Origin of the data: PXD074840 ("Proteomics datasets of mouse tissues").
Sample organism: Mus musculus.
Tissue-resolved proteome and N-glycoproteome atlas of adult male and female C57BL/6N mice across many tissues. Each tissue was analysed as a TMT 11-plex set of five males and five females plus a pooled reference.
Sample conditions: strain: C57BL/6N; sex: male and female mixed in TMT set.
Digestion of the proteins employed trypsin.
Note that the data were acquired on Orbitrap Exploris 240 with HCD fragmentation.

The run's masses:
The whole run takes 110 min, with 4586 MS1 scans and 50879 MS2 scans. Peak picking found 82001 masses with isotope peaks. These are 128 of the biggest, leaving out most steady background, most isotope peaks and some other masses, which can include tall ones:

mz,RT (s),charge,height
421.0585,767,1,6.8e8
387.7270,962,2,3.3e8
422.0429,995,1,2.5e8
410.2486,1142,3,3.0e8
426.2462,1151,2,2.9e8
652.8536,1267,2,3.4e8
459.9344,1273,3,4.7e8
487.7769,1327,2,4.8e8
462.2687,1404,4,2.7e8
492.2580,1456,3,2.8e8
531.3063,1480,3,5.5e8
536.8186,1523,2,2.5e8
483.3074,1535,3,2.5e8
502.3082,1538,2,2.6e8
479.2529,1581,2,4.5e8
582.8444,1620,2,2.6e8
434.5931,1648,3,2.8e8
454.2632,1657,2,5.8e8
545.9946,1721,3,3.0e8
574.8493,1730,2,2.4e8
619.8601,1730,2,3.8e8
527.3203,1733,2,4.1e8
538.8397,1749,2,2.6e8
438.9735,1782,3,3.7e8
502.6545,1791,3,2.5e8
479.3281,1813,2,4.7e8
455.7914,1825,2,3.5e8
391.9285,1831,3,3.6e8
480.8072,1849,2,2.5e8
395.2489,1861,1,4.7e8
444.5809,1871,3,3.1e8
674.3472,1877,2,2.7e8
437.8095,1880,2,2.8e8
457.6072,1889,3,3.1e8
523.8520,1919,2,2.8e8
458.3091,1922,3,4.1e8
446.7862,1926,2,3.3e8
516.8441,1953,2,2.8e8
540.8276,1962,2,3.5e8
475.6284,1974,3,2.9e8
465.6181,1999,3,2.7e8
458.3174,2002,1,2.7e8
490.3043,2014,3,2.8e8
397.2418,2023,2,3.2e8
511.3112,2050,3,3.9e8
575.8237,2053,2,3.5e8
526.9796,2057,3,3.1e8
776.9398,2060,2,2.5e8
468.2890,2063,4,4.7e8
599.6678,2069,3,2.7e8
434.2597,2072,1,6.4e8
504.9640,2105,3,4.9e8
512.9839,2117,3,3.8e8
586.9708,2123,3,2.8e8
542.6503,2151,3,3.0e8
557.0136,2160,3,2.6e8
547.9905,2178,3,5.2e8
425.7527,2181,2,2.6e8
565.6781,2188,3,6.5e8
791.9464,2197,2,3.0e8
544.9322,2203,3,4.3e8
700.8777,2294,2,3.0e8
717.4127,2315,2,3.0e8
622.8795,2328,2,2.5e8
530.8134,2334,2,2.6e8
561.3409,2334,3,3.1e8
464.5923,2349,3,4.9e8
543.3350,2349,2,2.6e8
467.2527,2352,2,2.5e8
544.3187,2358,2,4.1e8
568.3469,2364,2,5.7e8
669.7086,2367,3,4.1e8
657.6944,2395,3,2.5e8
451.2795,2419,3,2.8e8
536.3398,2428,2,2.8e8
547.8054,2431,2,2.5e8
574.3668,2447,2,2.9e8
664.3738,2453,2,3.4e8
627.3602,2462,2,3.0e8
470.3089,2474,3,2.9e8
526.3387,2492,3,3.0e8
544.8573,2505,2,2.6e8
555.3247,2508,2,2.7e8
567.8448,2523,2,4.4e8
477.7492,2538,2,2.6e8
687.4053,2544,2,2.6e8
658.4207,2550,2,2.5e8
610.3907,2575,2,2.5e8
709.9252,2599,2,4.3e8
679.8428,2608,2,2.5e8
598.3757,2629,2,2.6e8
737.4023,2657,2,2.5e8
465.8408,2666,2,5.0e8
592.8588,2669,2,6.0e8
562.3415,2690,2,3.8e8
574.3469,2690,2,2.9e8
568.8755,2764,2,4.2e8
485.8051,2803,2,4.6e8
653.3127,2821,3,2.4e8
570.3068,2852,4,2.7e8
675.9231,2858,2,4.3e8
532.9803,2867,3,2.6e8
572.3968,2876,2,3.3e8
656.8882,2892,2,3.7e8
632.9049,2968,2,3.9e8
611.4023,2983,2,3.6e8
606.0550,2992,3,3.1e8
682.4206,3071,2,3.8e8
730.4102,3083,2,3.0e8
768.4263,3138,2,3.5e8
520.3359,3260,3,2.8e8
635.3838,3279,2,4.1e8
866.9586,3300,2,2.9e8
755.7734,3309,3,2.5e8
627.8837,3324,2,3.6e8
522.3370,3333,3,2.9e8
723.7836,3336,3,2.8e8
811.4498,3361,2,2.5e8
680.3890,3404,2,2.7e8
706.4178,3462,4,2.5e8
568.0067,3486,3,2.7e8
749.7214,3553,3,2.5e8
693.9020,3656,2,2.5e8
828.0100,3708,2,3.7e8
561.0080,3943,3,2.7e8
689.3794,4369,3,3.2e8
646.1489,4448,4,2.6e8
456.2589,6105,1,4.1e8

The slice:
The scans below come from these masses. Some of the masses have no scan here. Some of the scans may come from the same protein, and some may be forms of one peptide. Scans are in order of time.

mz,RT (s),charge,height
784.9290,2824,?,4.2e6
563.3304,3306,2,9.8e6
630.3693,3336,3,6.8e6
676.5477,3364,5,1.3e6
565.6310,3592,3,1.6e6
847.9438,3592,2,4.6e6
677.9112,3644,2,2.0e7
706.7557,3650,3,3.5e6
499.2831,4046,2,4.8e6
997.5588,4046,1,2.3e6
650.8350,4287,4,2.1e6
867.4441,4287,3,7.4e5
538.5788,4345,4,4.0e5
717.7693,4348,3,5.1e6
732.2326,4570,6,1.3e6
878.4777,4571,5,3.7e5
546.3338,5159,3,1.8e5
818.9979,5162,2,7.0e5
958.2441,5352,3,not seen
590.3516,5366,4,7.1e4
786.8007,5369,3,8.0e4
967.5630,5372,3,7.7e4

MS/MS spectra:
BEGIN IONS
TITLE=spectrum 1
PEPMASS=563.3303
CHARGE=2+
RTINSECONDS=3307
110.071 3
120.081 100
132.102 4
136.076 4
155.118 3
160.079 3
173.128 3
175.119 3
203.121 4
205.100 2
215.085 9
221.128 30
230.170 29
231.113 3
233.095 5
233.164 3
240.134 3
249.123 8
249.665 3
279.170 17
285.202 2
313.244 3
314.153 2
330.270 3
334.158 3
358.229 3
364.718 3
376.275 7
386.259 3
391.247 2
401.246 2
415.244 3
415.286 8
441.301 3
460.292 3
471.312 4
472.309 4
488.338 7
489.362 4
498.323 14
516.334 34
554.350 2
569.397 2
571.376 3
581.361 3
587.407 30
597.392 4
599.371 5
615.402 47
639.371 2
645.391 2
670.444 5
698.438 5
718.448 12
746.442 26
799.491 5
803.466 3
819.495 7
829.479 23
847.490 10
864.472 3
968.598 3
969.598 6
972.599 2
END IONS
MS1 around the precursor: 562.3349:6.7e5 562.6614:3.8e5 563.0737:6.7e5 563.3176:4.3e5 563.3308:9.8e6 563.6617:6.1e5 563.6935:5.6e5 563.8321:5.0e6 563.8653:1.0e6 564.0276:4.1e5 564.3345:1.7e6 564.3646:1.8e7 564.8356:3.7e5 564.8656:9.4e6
Best match: K[TMT6plex]GTVMTFL - 80%
Protein: D-dopachrome decarboxylase (Ddt, O35215), if the peptide is right
Marked peaks: 120.08 -> immonium F; 132.10 -> y(1); 205.10 -> internal-MT-CO; 215.09 -> internal-MT-H2O; 221.13 -> internal-TF-CO; 230.17 -> tag ion; 231.11 -> internal-TF-H2O; 233.10 -> internal-MT; 249.12 -> internal-TF; 279.17 -> y(2); 330.27 -> a(1); 364.72 -> b(5)-H2O++; 415.24 -> b(6)-H2O++; 415.29 -> b(2); 488.34 -> a(3); 498.32 -> b(3)-H2O; 516.33 -> b(3); 587.41 -> a(4); 597.39 -> b(4)-H2O; 615.40 -> b(4); 718.45 -> a(5); 746.44 -> b(5); 819.50 -> a(6); 829.48 -> b(6)-H2O; 847.49 -> b(6)

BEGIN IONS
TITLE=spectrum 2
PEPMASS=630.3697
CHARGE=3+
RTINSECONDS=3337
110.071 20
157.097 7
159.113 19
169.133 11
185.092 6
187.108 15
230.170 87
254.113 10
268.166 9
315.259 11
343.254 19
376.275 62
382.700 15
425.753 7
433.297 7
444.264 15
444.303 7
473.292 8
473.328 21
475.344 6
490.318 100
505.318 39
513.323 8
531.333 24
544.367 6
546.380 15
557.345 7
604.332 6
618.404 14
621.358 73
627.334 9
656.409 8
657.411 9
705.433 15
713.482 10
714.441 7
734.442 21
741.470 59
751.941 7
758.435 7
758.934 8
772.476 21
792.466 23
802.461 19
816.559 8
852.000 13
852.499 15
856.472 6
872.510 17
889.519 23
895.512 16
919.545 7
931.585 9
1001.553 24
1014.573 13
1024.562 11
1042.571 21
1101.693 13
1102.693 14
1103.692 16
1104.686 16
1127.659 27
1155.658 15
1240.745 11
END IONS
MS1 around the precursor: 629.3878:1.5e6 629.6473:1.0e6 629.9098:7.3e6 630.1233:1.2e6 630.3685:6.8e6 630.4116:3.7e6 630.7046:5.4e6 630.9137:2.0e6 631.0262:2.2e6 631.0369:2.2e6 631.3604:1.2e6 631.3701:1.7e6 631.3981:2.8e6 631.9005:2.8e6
Best match: VSVTIRPGMTLLMNK[TMT6plex] - 99%
Protein: D-dopachrome decarboxylase (Ddt, O35215)
Marked peaks: 159.11 -> a(2); 187.11 -> b(2); 230.17 -> tag ion; 268.17 -> b(3)-H2O; 376.28 -> y(1); 473.29 -> y(2)-NH3; 490.32 -> y(2); 604.33 -> y(3)-NH3; 621.36 -> y(3); 656.41 -> b(6); 734.44 -> y(4); 751.94 -> y(11)++; 792.47 -> b(8)-H2O; 802.46 -> y(12)++; 852.00 -> y(13)++; 852.50 -> y(13)++ 13C; 895.51 -> y(14)++; 1014.57 -> a(10); 1024.56 -> b(10)-H2O; 1042.57 -> b(10); 1127.66 -> a(11); 1155.66 -> b(11)

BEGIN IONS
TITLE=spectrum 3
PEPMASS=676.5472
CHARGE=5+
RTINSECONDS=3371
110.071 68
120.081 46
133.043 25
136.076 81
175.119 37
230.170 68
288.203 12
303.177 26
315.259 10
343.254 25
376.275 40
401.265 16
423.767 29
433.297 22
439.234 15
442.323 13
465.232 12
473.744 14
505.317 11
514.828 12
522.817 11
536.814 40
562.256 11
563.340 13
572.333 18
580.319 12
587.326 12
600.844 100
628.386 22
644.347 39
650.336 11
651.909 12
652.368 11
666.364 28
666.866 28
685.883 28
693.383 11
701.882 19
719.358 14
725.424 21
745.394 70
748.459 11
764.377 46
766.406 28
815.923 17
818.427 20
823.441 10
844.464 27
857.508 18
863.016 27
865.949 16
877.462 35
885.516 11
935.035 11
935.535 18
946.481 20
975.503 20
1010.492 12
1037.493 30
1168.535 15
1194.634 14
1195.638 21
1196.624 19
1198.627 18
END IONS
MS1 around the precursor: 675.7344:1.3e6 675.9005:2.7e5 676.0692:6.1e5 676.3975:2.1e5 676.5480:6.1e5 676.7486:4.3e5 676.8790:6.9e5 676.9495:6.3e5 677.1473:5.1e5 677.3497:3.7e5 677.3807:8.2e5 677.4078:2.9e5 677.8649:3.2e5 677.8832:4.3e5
Best match: [TMT6plex]-K[TMT6plex]MGAPEAGMAEYLFDK[TMT6plex]HTLGHGDES - 90%
Protein: Ferritin heavy chain (Fth1, P09528)
Marked peaks: 110.07 -> immonium H; 120.08 -> immonium F; 136.08 -> immonium Y; 230.17 -> tag ion; 423.77 -> b(4)++; 536.81 -> b(6)++; 572.33 -> b(7)++; 600.84 -> b(8)++; 666.36 -> b(9)++; 666.87 -> b(9)++ 13C; 701.88 -> b(10)++; 766.41 -> b(11)++

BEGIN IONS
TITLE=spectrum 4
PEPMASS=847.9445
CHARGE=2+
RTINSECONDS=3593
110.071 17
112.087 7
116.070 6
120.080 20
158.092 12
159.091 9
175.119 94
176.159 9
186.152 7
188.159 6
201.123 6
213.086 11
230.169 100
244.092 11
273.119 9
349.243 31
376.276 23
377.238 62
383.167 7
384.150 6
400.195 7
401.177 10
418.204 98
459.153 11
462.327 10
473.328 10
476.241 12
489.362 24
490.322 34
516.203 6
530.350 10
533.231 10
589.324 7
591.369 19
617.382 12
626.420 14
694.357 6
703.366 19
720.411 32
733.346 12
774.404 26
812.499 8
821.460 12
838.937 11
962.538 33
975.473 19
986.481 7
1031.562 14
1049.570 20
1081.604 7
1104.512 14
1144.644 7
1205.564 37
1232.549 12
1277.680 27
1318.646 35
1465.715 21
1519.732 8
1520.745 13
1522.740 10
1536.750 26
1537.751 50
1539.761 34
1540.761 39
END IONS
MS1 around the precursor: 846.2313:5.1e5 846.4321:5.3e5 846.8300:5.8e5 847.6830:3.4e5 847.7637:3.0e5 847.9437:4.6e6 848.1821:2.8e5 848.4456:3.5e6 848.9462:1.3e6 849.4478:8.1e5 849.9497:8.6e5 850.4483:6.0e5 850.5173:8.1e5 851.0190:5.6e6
Best match: [TMT6plex]-FLTEELSLDQDR - 99%
Protein: D-dopachrome decarboxylase (Ddt, O35215)
Marked peaks: 112.09 -> immonium R-NH3; 120.08 -> immonium F; 158.09 -> y(1)-NH3; 175.12 -> y(1); 201.12 -> internal-LS; 230.17 -> tag ion; 244.09 -> internal-DQ; 273.12 -> y(2)-NH3; 349.24 -> a(1); 377.24 -> b(1); 400.20 -> y(3)-H2O; 401.18 -> y(3)-NH3; 418.20 -> y(3); 462.33 -> a(2); 490.32 -> b(2); 516.20 -> y(4)-NH3; 533.23 -> y(4); 591.37 -> b(3); 720.41 -> b(4); 733.35 -> y(6); 838.94 -> parent-H2O++; 962.54 -> b(6); 975.47 -> y(8); 1031.56 -> b(7)-H2O; 1049.57 -> b(7); 1104.51 -> y(9); 1144.64 -> b(8)-H2O; 1205.56 -> y(10); 1277.68 -> b(9); 1318.65 -> y(11)

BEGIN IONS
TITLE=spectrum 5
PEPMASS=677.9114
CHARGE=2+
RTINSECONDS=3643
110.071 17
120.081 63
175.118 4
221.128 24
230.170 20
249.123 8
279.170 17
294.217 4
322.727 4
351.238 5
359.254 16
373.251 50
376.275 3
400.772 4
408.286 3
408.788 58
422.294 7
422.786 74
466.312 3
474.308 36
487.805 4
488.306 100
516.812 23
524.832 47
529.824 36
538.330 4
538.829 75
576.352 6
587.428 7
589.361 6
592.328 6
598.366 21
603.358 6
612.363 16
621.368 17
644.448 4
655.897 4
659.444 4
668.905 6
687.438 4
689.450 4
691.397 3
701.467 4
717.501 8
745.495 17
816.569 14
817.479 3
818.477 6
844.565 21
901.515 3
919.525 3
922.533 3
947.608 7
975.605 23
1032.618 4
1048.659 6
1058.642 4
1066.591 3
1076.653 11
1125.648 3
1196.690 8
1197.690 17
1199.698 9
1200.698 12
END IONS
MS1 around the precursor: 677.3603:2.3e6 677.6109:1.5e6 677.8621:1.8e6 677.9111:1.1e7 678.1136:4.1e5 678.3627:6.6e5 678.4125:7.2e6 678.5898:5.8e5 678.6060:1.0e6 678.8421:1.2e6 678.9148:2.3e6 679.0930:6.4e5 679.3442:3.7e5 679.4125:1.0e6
Best match: [TMT6plex]-K[TMT6plex]GTVMTFL - 99%
Protein: D-dopachrome decarboxylase (Ddt, O35215)
Marked peaks: 120.08 -> immonium F; 221.13 -> internal-TF-CO; 230.17 -> tag ion; 249.12 -> internal-TF; 279.17 -> y(2); 422.79 -> b(4)++; 488.31 -> b(5)++; 529.82 -> b(6)-H2O++; 538.83 -> b(6)++; 587.43 -> b(1); 603.36 -> b(7)-H2O++; 612.36 -> b(7)++; 644.45 -> b(2); 668.91 -> parent-H2O++; 717.50 -> a(3); 745.50 -> b(3); 816.57 -> a(4); 844.57 -> b(4); 947.61 -> a(5); 975.61 -> b(5); 1048.66 -> a(6); 1058.64 -> b(6)-H2O; 1076.65 -> b(6)

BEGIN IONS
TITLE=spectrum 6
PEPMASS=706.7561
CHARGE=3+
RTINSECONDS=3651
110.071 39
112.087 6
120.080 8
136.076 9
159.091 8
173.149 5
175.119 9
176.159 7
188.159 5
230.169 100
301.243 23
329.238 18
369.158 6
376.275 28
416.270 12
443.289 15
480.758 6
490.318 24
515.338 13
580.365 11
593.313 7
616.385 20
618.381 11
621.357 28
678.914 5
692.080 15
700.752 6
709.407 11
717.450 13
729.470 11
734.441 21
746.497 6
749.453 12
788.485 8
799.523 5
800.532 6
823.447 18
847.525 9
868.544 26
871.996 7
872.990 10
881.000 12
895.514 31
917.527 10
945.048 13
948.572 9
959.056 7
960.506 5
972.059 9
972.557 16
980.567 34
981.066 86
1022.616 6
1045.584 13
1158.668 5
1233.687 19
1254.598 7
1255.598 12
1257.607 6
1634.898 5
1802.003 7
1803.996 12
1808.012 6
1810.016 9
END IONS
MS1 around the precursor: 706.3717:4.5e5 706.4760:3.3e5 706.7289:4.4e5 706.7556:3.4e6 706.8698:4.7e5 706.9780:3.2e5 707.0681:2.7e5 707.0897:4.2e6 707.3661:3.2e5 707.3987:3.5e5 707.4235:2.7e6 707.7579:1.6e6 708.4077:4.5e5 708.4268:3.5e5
Relative to scan 2, the neutral mass is about 229.16 Da heavier. The peaks in common include that scan's y(1), y(2), y(3), y(4) and y(14)++. Moved by the same mass: scan 2's b(2) to 416.27.
Best match: [TMT6plex]-VSVTIRPGMTLLMNK[TMT6plex] - 99%
Protein: D-dopachrome decarboxylase (Ddt, O35215)
Marked peaks: 112.09 -> immonium R-NH3; 230.17 -> tag ion; 301.24 -> a(1); 329.24 -> b(1); 376.28 -> y(1); 416.27 -> b(2); 443.29 -> b(6)++; 490.32 -> y(2); 515.34 -> b(3); 616.39 -> b(4); 621.36 -> y(3); 700.75 -> parent-H2O+++; 729.47 -> b(5); 734.44 -> y(4); 749.45 -> b(12)++; 847.53 -> y(5); 868.54 -> b(6)-NH3; 872.00 -> b(14)++; 895.51 -> y(14)++; 948.57 -> y(6); 1022.62 -> b(8)-NH3; 1233.69 -> y(9)

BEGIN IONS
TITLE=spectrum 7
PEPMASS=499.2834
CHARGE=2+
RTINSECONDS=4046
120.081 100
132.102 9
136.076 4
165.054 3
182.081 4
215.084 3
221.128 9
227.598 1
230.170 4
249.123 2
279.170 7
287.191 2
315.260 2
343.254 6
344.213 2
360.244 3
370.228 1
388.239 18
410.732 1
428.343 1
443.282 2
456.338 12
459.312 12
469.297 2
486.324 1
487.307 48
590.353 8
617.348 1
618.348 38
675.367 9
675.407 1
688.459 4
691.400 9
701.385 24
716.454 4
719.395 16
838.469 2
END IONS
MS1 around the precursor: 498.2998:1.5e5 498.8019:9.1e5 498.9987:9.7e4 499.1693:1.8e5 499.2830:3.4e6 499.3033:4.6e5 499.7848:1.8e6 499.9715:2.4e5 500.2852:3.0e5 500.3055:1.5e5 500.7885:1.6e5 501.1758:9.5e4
Compared with scan 5, this peptide measures about 357.26 Da lighter. The peaks in common include scan 5's y(2). Shifted by that mass: scan 5's b(2) to 287.19 (b(1) here), b(3) to 388.24 (b(2) here), b(4) to 487.31 (b(3) here), b(5) to 618.35 (b(4) here), b(6) to 719.40 (b(5) here).
Best match: [TMT6plex]-GTVMTFL - 99%
Protein: D-dopachrome decarboxylase (Ddt, O35215)
Marked peaks: 120.08 -> immonium F; 132.10 -> y(1); 221.13 -> internal-TF-CO; 230.17 -> tag ion; 249.12 -> internal-TF; 279.17 -> y(2); 287.19 -> b(1); 360.24 -> a(2); 370.23 -> b(2)-H2O; 388.24 -> b(2); 459.31 -> a(3); 469.30 -> b(3)-H2O; 487.31 -> b(3); 590.35 -> a(4); 618.35 -> b(4); 691.40 -> a(5); 701.39 -> b(5)-H2O; 719.40 -> b(5)

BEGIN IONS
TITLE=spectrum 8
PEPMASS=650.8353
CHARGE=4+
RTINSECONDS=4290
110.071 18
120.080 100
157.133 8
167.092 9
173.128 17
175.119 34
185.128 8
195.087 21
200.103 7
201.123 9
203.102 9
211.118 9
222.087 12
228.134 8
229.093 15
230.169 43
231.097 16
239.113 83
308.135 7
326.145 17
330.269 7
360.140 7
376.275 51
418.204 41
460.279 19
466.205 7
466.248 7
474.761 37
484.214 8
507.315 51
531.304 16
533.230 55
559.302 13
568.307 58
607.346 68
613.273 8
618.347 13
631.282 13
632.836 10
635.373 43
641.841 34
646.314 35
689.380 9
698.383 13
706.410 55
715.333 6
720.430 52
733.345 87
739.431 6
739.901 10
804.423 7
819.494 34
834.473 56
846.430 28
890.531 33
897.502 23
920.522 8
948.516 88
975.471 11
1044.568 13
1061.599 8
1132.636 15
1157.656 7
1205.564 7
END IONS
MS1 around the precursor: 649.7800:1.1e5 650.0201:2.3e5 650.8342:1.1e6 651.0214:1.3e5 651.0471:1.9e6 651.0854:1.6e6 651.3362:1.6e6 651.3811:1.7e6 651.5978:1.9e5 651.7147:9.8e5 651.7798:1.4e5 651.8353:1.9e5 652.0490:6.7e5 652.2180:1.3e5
Compared with scan 4, this peptide measures about 905.44 Da heavier. Shared peaks include that scan's y(1), y(3), y(4), y(6), y(8) and y(10).
Best match: THSASFFK[TMT6plex]FLTEELSLDQDR - 99%
Protein: D-dopachrome decarboxylase (Ddt, O35215)
Marked peaks: 110.07 -> immonium H; 120.08 -> immonium F; 173.13 -> internal-LS-CO; 175.12 -> y(1); 201.12 -> internal-LS; 203.10 -> internal-TE-CO; 211.12 -> a(2); 230.17 -> tag ion; 231.10 -> internal-TE; 239.11 -> b(2); 308.14 -> b(3)-H2O; 326.15 -> b(3); 360.14 -> internal-TEE; 418.20 -> y(3); 466.21 -> b(5)-H2O; 484.21 -> b(5); 533.23 -> y(4); 559.30 -> b(8)-H2O++; 568.31 -> b(8)++; 613.27 -> b(6)-H2O; 631.28 -> b(6); 632.84 -> b(9)-H2O++; 641.84 -> b(9)++; 646.31 -> y(5); 689.38 -> b(10)-H2O++; 698.38 -> b(10)++; 715.33 -> y(6)-H2O; 733.35 -> y(6); 739.43 -> internal-SFFK[TMT6plex]; 739.90 -> b(11)-H2O++; 804.42 -> b(12)-H2O++; 846.43 -> y(7); 975.47 -> y(8); 1205.56 -> y(10)

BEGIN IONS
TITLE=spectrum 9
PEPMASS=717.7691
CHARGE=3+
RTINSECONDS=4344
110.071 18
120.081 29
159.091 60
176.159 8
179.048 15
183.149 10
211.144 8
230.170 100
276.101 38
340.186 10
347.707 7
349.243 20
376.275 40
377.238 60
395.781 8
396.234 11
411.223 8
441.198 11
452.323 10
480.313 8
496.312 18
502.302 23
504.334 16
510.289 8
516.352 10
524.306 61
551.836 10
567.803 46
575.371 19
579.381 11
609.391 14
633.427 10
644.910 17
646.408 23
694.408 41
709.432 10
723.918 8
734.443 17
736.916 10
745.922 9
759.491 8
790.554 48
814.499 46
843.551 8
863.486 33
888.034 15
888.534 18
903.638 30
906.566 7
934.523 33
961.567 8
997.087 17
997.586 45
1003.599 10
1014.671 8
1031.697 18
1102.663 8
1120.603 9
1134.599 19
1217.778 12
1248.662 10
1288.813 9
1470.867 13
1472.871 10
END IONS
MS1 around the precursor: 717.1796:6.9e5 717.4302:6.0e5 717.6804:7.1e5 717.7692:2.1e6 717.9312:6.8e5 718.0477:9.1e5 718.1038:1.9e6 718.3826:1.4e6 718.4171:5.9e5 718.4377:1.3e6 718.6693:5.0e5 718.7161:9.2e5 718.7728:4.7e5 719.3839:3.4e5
Best match: [TMT6plex]-FFPLEAWQIGK[TMT6plex]K[TMT6plex] - 99%
Protein: D-dopachrome decarboxylase (Ddt, O35215)
Marked peaks: 120.08 -> immonium F; 159.09 -> immonium W; 183.15 -> internal-PL-CO; 211.14 -> internal-PL; 230.17 -> tag ion; 340.19 -> internal-PLE; 349.24 -> a(1); 376.28 -> y(1); 377.24 -> b(1); 395.78 -> y(3)++; 411.22 -> internal-PLEA; 452.32 -> y(4)++; 496.31 -> a(2); 516.35 -> y(5)++; 524.31 -> b(2); 609.39 -> y(6)++; 644.91 -> y(7)++; 709.43 -> y(8)++; 734.44 -> b(4); 790.55 -> y(3); 814.50 -> y(10)++; 863.49 -> b(5); 888.03 -> y(11)++; 888.53 -> y(11)++ 13C; 903.64 -> y(4); 934.52 -> b(6); 1014.67 -> y(5)-NH3; 1031.70 -> y(5); 1120.60 -> b(7); 1217.78 -> y(6); 1248.66 -> b(8); 1288.81 -> y(7)
Further peaks fit a co-eluting peptide: [TMT6plex]-HLVDPIDDIFLAAQK[TMT6plex] [z=3] - 480.31 -> b(2); 504.33 -> y(2); 575.37 -> y(3); 579.38 -> b(3); 646.41 -> y(4); 694.41 -> b(4); 759.49 -> y(5); 906.57 -> y(6); 1134.60 -> b(8)

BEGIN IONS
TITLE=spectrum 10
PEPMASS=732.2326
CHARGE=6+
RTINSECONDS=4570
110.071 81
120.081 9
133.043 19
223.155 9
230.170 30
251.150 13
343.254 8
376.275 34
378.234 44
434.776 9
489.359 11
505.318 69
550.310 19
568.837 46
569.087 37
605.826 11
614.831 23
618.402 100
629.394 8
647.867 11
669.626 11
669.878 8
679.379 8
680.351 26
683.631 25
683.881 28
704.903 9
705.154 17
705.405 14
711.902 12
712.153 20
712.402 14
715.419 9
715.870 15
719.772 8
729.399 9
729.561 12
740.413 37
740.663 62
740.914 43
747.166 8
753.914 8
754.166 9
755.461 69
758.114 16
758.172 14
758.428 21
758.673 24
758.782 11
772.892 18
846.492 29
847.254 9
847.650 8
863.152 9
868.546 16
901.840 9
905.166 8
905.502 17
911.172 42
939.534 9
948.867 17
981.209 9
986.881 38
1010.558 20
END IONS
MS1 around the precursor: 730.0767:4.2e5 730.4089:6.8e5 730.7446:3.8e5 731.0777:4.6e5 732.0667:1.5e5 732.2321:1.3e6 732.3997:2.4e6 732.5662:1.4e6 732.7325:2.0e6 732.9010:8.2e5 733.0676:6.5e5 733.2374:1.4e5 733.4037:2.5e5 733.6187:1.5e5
Best match: [TMT6plex]-IFLQDIK[TMT6plex]K[TMT6plex]PDRDDWESGLNAMEC[Carbamidomethyl]ALHLEK[TMT6plex] - 99%
Protein: Ferritin heavy chain (Fth1, P09528)
Marked peaks: 110.07 -> immonium H; 120.08 -> immonium F; 133.04 -> immonium C(cam); 223.16 -> internal-LH-CO; 230.17 -> tag ion; 251.15 -> internal-LH; 343.25 -> b(1); 376.28 -> y(1); 378.23 -> y(4)++; 434.78 -> y(5)++; 505.32 -> y(2); 550.31 -> y(7)++; 605.83 -> y(8)-H2O++; 614.83 -> y(8)++; 618.40 -> y(3); 629.39 -> b(10)+++; 680.35 -> y(9)++; 715.87 -> y(10)++; 719.77 -> b(12)+++; 729.40 -> parent-NH3^6; 729.56 -> parent-NH3^6 13C; 755.46 -> y(4); 758.11 -> b(13)+++; 772.89 -> y(11)++; 846.49 -> b(5); 863.15 -> b(15)+++; 868.55 -> y(5); 911.17 -> b(17)+++; 948.87 -> b(18)+++; 986.88 -> b(19)+++; 1010.56 -> b(20)+++

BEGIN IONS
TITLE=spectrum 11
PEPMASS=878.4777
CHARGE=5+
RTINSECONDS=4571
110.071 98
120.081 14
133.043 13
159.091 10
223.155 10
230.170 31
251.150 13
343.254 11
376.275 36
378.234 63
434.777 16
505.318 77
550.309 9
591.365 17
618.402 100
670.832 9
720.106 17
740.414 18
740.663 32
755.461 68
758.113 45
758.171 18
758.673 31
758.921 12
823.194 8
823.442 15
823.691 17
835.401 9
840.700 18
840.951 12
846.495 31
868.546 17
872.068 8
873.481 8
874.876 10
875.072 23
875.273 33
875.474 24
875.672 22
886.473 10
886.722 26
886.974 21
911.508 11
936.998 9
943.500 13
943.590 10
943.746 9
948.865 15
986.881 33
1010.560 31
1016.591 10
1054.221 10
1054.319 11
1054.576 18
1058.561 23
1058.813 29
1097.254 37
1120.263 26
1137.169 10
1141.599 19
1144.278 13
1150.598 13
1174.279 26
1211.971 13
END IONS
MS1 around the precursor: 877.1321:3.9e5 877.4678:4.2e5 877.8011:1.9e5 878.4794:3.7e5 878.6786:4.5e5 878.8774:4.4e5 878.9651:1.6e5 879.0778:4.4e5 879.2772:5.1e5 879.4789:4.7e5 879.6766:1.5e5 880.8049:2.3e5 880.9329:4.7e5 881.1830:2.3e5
Same neutral mass as scan 10, at another charge and at about the same time. The peaks in common include scan 10's y(1), y(2), y(3), y(4), y(4)++, y(5), y(5)++ and y(7)++.
Best match: [TMT6plex]-IFLQDIK[TMT6plex]K[TMT6plex]PDRDDWESGLNAMEC[Carbamidomethyl]ALHLEK[TMT6plex] - 99%
Protein: Ferritin heavy chain (Fth1, P09528)
Marked peaks: 110.07 -> immonium H; 120.08 -> immonium F; 133.04 -> immonium C(cam); 159.09 -> immonium W; 223.16 -> internal-LH-CO; 230.17 -> tag ion; 251.15 -> internal-LH; 343.25 -> b(1); 376.28 -> y(1); 378.23 -> y(4)++; 434.78 -> y(5)++; 505.32 -> y(2); 550.31 -> y(7)++; 618.40 -> y(3); 755.46 -> y(4); 758.11 -> b(13)+++; 846.50 -> b(5); 868.55 -> y(5); 874.88 -> parent-H2O^5; 875.07 -> parent-NH3^5; 875.27 -> parent-NH3^5 13C; 875.47 -> parent-NH3^5 13C2; 875.67 -> parent-NH3^5 13C3; 943.59 -> b(10)++; 948.87 -> b(18)+++; 986.88 -> b(19)+++; 1010.56 -> b(20)+++; 1097.25 -> b(22)+++; 1150.60 -> b(23)+++; 1174.28 -> b(24)+++; 1211.97 -> b(25)+++

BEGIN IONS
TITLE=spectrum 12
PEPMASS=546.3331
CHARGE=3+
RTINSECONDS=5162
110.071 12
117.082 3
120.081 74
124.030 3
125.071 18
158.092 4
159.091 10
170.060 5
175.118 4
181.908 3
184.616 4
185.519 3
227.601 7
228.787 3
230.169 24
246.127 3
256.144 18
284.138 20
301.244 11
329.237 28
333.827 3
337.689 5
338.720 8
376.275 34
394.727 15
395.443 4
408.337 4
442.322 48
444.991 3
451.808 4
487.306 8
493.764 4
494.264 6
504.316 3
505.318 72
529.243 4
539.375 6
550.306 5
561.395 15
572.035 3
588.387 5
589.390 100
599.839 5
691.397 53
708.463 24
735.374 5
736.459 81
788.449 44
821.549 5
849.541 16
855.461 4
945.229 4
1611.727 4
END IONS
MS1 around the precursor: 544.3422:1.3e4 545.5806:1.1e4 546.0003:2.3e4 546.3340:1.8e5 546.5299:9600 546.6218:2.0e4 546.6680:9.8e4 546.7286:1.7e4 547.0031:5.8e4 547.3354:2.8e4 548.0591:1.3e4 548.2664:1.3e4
Best match: [TMT6plex]-VIFFLPWEK[TMT6plex] - 99%
Protein: Glycerol-3-phosphate dehydrogenase, mitochondrial (Gpd2, Q64521)
Marked peaks: 120.08 -> immonium F; 159.09 -> immonium W; 230.17 -> tag ion; 256.14 -> internal-PW-CO; 284.14 -> internal-PW; 301.24 -> a(1); 329.24 -> b(1); 337.69 -> y(3)-NH3++; 376.28 -> y(1); 394.73 -> y(4)++; 442.32 -> b(2); 487.31 -> y(2)-H2O; 505.32 -> y(2); 561.40 -> a(3); 589.39 -> b(3); 691.40 -> y(3); 708.46 -> a(4); 736.46 -> b(4); 788.45 -> y(4); 821.55 -> a(5); 849.54 -> b(5)

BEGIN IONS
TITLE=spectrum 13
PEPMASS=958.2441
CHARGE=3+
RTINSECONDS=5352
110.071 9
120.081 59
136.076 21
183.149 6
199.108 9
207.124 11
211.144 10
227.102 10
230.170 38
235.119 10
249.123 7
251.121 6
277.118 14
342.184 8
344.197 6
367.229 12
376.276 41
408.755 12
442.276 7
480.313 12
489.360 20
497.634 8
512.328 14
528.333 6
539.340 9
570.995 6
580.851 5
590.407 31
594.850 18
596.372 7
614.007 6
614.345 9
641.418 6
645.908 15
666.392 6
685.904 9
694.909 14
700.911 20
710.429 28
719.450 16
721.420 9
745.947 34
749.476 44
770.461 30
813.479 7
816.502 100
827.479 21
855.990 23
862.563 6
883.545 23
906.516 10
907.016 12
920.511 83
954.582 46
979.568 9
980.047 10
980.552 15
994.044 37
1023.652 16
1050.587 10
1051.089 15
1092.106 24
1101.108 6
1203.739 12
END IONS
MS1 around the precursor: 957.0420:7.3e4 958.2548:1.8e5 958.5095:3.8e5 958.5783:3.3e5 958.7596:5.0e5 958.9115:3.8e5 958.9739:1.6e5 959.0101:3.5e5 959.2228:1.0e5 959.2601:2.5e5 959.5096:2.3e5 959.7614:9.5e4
Best match: [TMT6plex]-ANLLEIAPHLSAPLPIMLPLYK[TMT6plex] - 99%
Protein: Glycerol-3-phosphate dehydrogenase, mitochondrial (Gpd2, Q64521)
Marked peaks: 110.07 -> immonium H; 136.08 -> immonium Y; 230.17 -> tag ion; 342.18 -> internal-PIM; 376.28 -> y(1); 528.33 -> b(3); 539.34 -> y(2); 594.85 -> b(9)++; 641.42 -> b(4); 685.90 -> b(11)-H2O++; 694.91 -> b(11)++; 721.42 -> b(12)-H2O++; 749.48 -> y(4); 770.46 -> b(5); 862.56 -> y(5); 883.55 -> b(6); 954.58 -> b(7); 1203.74 -> y(8)
Further peaks fit a co-eluting peptide: [TMT6plex]-HLWK[TMT6plex]PAVEAYGEFLTMFEENYPETLK[TMT6plex] [z=4] - 480.31 -> b(2); 489.36 -> y(2); 590.41 -> y(3); 666.39 -> b(3); 719.45 -> y(4); 816.50 -> y(5); 979.57 -> y(6); 1023.65 -> b(4)

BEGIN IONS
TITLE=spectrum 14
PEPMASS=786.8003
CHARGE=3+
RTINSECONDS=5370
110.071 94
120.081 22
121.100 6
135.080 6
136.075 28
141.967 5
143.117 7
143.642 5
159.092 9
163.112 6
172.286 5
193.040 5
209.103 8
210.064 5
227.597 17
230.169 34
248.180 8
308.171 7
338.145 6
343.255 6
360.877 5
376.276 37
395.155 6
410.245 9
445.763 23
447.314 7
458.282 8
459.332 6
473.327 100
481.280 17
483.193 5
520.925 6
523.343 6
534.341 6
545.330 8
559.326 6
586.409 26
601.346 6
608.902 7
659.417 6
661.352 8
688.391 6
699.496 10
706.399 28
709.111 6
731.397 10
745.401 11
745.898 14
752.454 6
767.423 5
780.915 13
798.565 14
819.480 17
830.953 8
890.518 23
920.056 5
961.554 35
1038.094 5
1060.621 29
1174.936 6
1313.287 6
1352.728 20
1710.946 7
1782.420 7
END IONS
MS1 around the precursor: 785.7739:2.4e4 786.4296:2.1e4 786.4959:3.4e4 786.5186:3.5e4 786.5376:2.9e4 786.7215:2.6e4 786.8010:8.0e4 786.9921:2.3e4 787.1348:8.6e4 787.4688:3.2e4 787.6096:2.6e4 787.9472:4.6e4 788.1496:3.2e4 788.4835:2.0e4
Best match: [TMT6plex]-LDTFLAAVYEHAVILPK[TMT6plex] - 99%
Protein: Pantetheinase (Vnn1, Q9Z0K8)
Marked peaks: 110.07 -> immonium H; 120.08 -> immonium F; 136.08 -> immonium Y; 209.10 -> internal-HA; 230.17 -> tag ion; 308.17 -> internal-HAV; 338.15 -> internal-EHA; 343.26 -> b(1); 376.28 -> y(1); 458.28 -> b(2); 473.33 -> y(2); 559.33 -> b(3); 586.41 -> y(3); 688.39 -> b(4)-H2O; 699.50 -> y(4); 706.40 -> b(4); 745.40 -> b(11)++; 745.90 -> b(11)++ 13C; 780.92 -> b(12)++; 798.57 -> y(5); 819.48 -> b(5); 890.52 -> b(6); 961.55 -> b(7); 1060.62 -> b(8); 1352.73 -> b(10)

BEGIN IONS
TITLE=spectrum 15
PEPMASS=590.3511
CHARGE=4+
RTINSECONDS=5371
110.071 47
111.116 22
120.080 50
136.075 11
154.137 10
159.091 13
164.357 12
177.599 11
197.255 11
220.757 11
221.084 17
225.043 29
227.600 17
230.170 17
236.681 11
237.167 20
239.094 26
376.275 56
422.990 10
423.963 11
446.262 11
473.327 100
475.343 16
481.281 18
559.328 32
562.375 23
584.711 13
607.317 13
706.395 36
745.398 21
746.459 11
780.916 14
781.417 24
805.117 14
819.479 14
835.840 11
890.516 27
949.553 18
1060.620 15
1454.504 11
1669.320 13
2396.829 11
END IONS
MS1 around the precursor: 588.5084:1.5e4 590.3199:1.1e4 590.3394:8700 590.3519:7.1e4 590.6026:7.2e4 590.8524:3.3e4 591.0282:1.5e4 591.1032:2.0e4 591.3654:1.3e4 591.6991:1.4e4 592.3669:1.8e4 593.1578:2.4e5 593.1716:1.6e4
Same neutral mass as scan 14, at another charge and at about the same time. The peaks in common include that scan's b(4), b(5), b(6), b(8), b(11)++, b(12)++, y(1) and y(2).
Best match: [TMT6plex]-LDTFLAAVYEHAVILPK[TMT6plex] - 99%
Protein: Pantetheinase (Vnn1, Q9Z0K8)
Marked peaks: 110.07 -> immonium H; 120.08 -> immonium F; 136.08 -> immonium Y; 230.17 -> tag ion; 237.17 -> y(2)++; 376.28 -> y(1); 473.33 -> y(2); 559.33 -> b(3); 706.40 -> b(4); 745.40 -> b(11)++; 780.92 -> b(12)++; 781.42 -> b(12)++ 13C; 819.48 -> b(5); 890.52 -> b(6); 1060.62 -> b(8)

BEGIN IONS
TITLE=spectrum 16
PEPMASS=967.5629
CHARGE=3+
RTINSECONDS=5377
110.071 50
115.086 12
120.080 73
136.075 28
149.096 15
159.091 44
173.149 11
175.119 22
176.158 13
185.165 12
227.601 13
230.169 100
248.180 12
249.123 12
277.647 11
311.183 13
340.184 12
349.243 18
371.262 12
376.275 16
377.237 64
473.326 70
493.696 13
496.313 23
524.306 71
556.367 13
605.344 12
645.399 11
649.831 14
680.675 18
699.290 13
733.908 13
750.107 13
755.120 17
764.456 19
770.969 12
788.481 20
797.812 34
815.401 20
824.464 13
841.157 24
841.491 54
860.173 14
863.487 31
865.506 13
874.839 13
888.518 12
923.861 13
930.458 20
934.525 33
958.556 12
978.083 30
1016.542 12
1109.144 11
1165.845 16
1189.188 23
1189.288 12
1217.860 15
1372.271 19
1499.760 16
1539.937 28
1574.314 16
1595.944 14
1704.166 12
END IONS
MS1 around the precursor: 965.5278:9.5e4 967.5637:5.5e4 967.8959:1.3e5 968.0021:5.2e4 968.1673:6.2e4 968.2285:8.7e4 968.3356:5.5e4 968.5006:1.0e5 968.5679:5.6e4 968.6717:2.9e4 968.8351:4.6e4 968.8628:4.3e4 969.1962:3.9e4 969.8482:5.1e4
Relative to scan 9, the neutral mass is about 749.38 Da heavier. Shared peaks include that scan's b(1), b(2), b(5) and b(6). Shifted by that mass, divided by the ion's charge: that scan's y(3) to 1539.94 (y(10) here), y(10)++ to 1189.19 (y(17)++ here).
Best match: [TMT6plex]-FFPLEAWQIGK[TMT6plex]K[TMT6plex]GTVMTFL - 75%
Protein: D-dopachrome decarboxylase (Ddt, O35215), if the peptide is right
Marked peaks: 120.08 -> immonium F; 159.09 -> immonium W; 230.17 -> tag ion; 340.18 -> internal-PLE; 349.24 -> a(1); 377.24 -> b(1); 496.31 -> a(2); 524.31 -> b(2); 863.49 -> b(5); 888.52 -> b(11)++; 934.53 -> b(6); 1189.19 -> y(17)++; 1539.94 -> y(10)

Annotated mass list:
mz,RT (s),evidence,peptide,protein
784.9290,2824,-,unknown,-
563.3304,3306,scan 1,K[TMT6plex]GTVMTFL (uncertain),"Ddt, if the peptide is right"
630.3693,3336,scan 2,VSVTIRPGMTLLMNK[TMT6plex],Ddt
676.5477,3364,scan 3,[TMT6plex]-K[TMT6plex]MGAPEAGMAEYLFDK[TMT6plex]HTLGHGDES,Fth1
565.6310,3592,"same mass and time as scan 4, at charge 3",[TMT6plex]-FLTEELSLDQDR,Ddt
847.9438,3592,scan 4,[TMT6plex]-FLTEELSLDQDR,Ddt
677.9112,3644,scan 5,[TMT6plex]-K[TMT6plex]GTVMTFL,Ddt
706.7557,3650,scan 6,[TMT6plex]-VSVTIRPGMTLLMNK[TMT6plex],Ddt
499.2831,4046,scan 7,[TMT6plex]-GTVMTFL,Ddt
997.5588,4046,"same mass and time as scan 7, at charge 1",[TMT6plex]-GTVMTFL,Ddt
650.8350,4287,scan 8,THSASFFK[TMT6plex]FLTEELSLDQDR,Ddt
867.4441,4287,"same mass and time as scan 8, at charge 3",THSASFFK[TMT6plex]FLTEELSLDQDR,Ddt
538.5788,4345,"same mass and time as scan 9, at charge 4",[TMT6plex]-FFPLEAWQIGK[TMT6plex]K[TMT6plex],Ddt
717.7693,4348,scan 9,[TMT6plex]-FFPLEAWQIGK[TMT6plex]K[TMT6plex],Ddt
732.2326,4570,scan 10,[TMT6plex]-IFLQDIK[TMT6plex]K[TMT6plex]PDRDDWESGLNAMEC[Carbamidomethyl]ALHLEK[TMT6plex],Fth1
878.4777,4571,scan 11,[TMT6plex]-IFLQDIK[TMT6plex]K[TMT6plex]PDRDDWESGLNAMEC[Carbamidomethyl]ALHLEK[TMT6plex],Fth1
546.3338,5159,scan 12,[TMT6plex]-VIFFLPWEK[TMT6plex],Gpd2
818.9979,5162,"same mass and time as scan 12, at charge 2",[TMT6plex]-VIFFLPWEK[TMT6plex],Gpd2
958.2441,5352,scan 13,[TMT6plex]-ANLLEIAPHLSAPLPIMLPLYK[TMT6plex],Gpd2
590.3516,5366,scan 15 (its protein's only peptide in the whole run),[TMT6plex]-LDTFLAAVYEHAVILPK[TMT6plex],Vnn1 (rests on one peptide)
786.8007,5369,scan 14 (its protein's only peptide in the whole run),[TMT6plex]-LDTFLAAVYEHAVILPK[TMT6plex],Vnn1 (rests on one peptide)
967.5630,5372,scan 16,[TMT6plex]-FFPLEAWQIGK[TMT6plex]K[TMT6plex]GTVMTFL (uncertain),"Ddt, if the peptide is right"

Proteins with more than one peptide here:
- Scans 2, 4, 5, 6, 7, 8 and 9: 6 peptides of D-dopachrome decarboxylase (Ddt, O35215). These scans cover residues 38-52, 76-95 and 100-118 of its 118 residues. Scans 1 and 16 may belong here too.
- Scans 3, 10 and 11: 2 peptides of Ferritin heavy chain (Fth1, P09528). These scans cover residues 81-109 and 158-182 of its 182 residues.
- Scans 12 and 13: 2 peptides of Glycerol-3-phosphate dehydrogenase, mitochondrial (Gpd2, Q64521). These scans cover residues 145-166 and 340-348 of its 727 residues.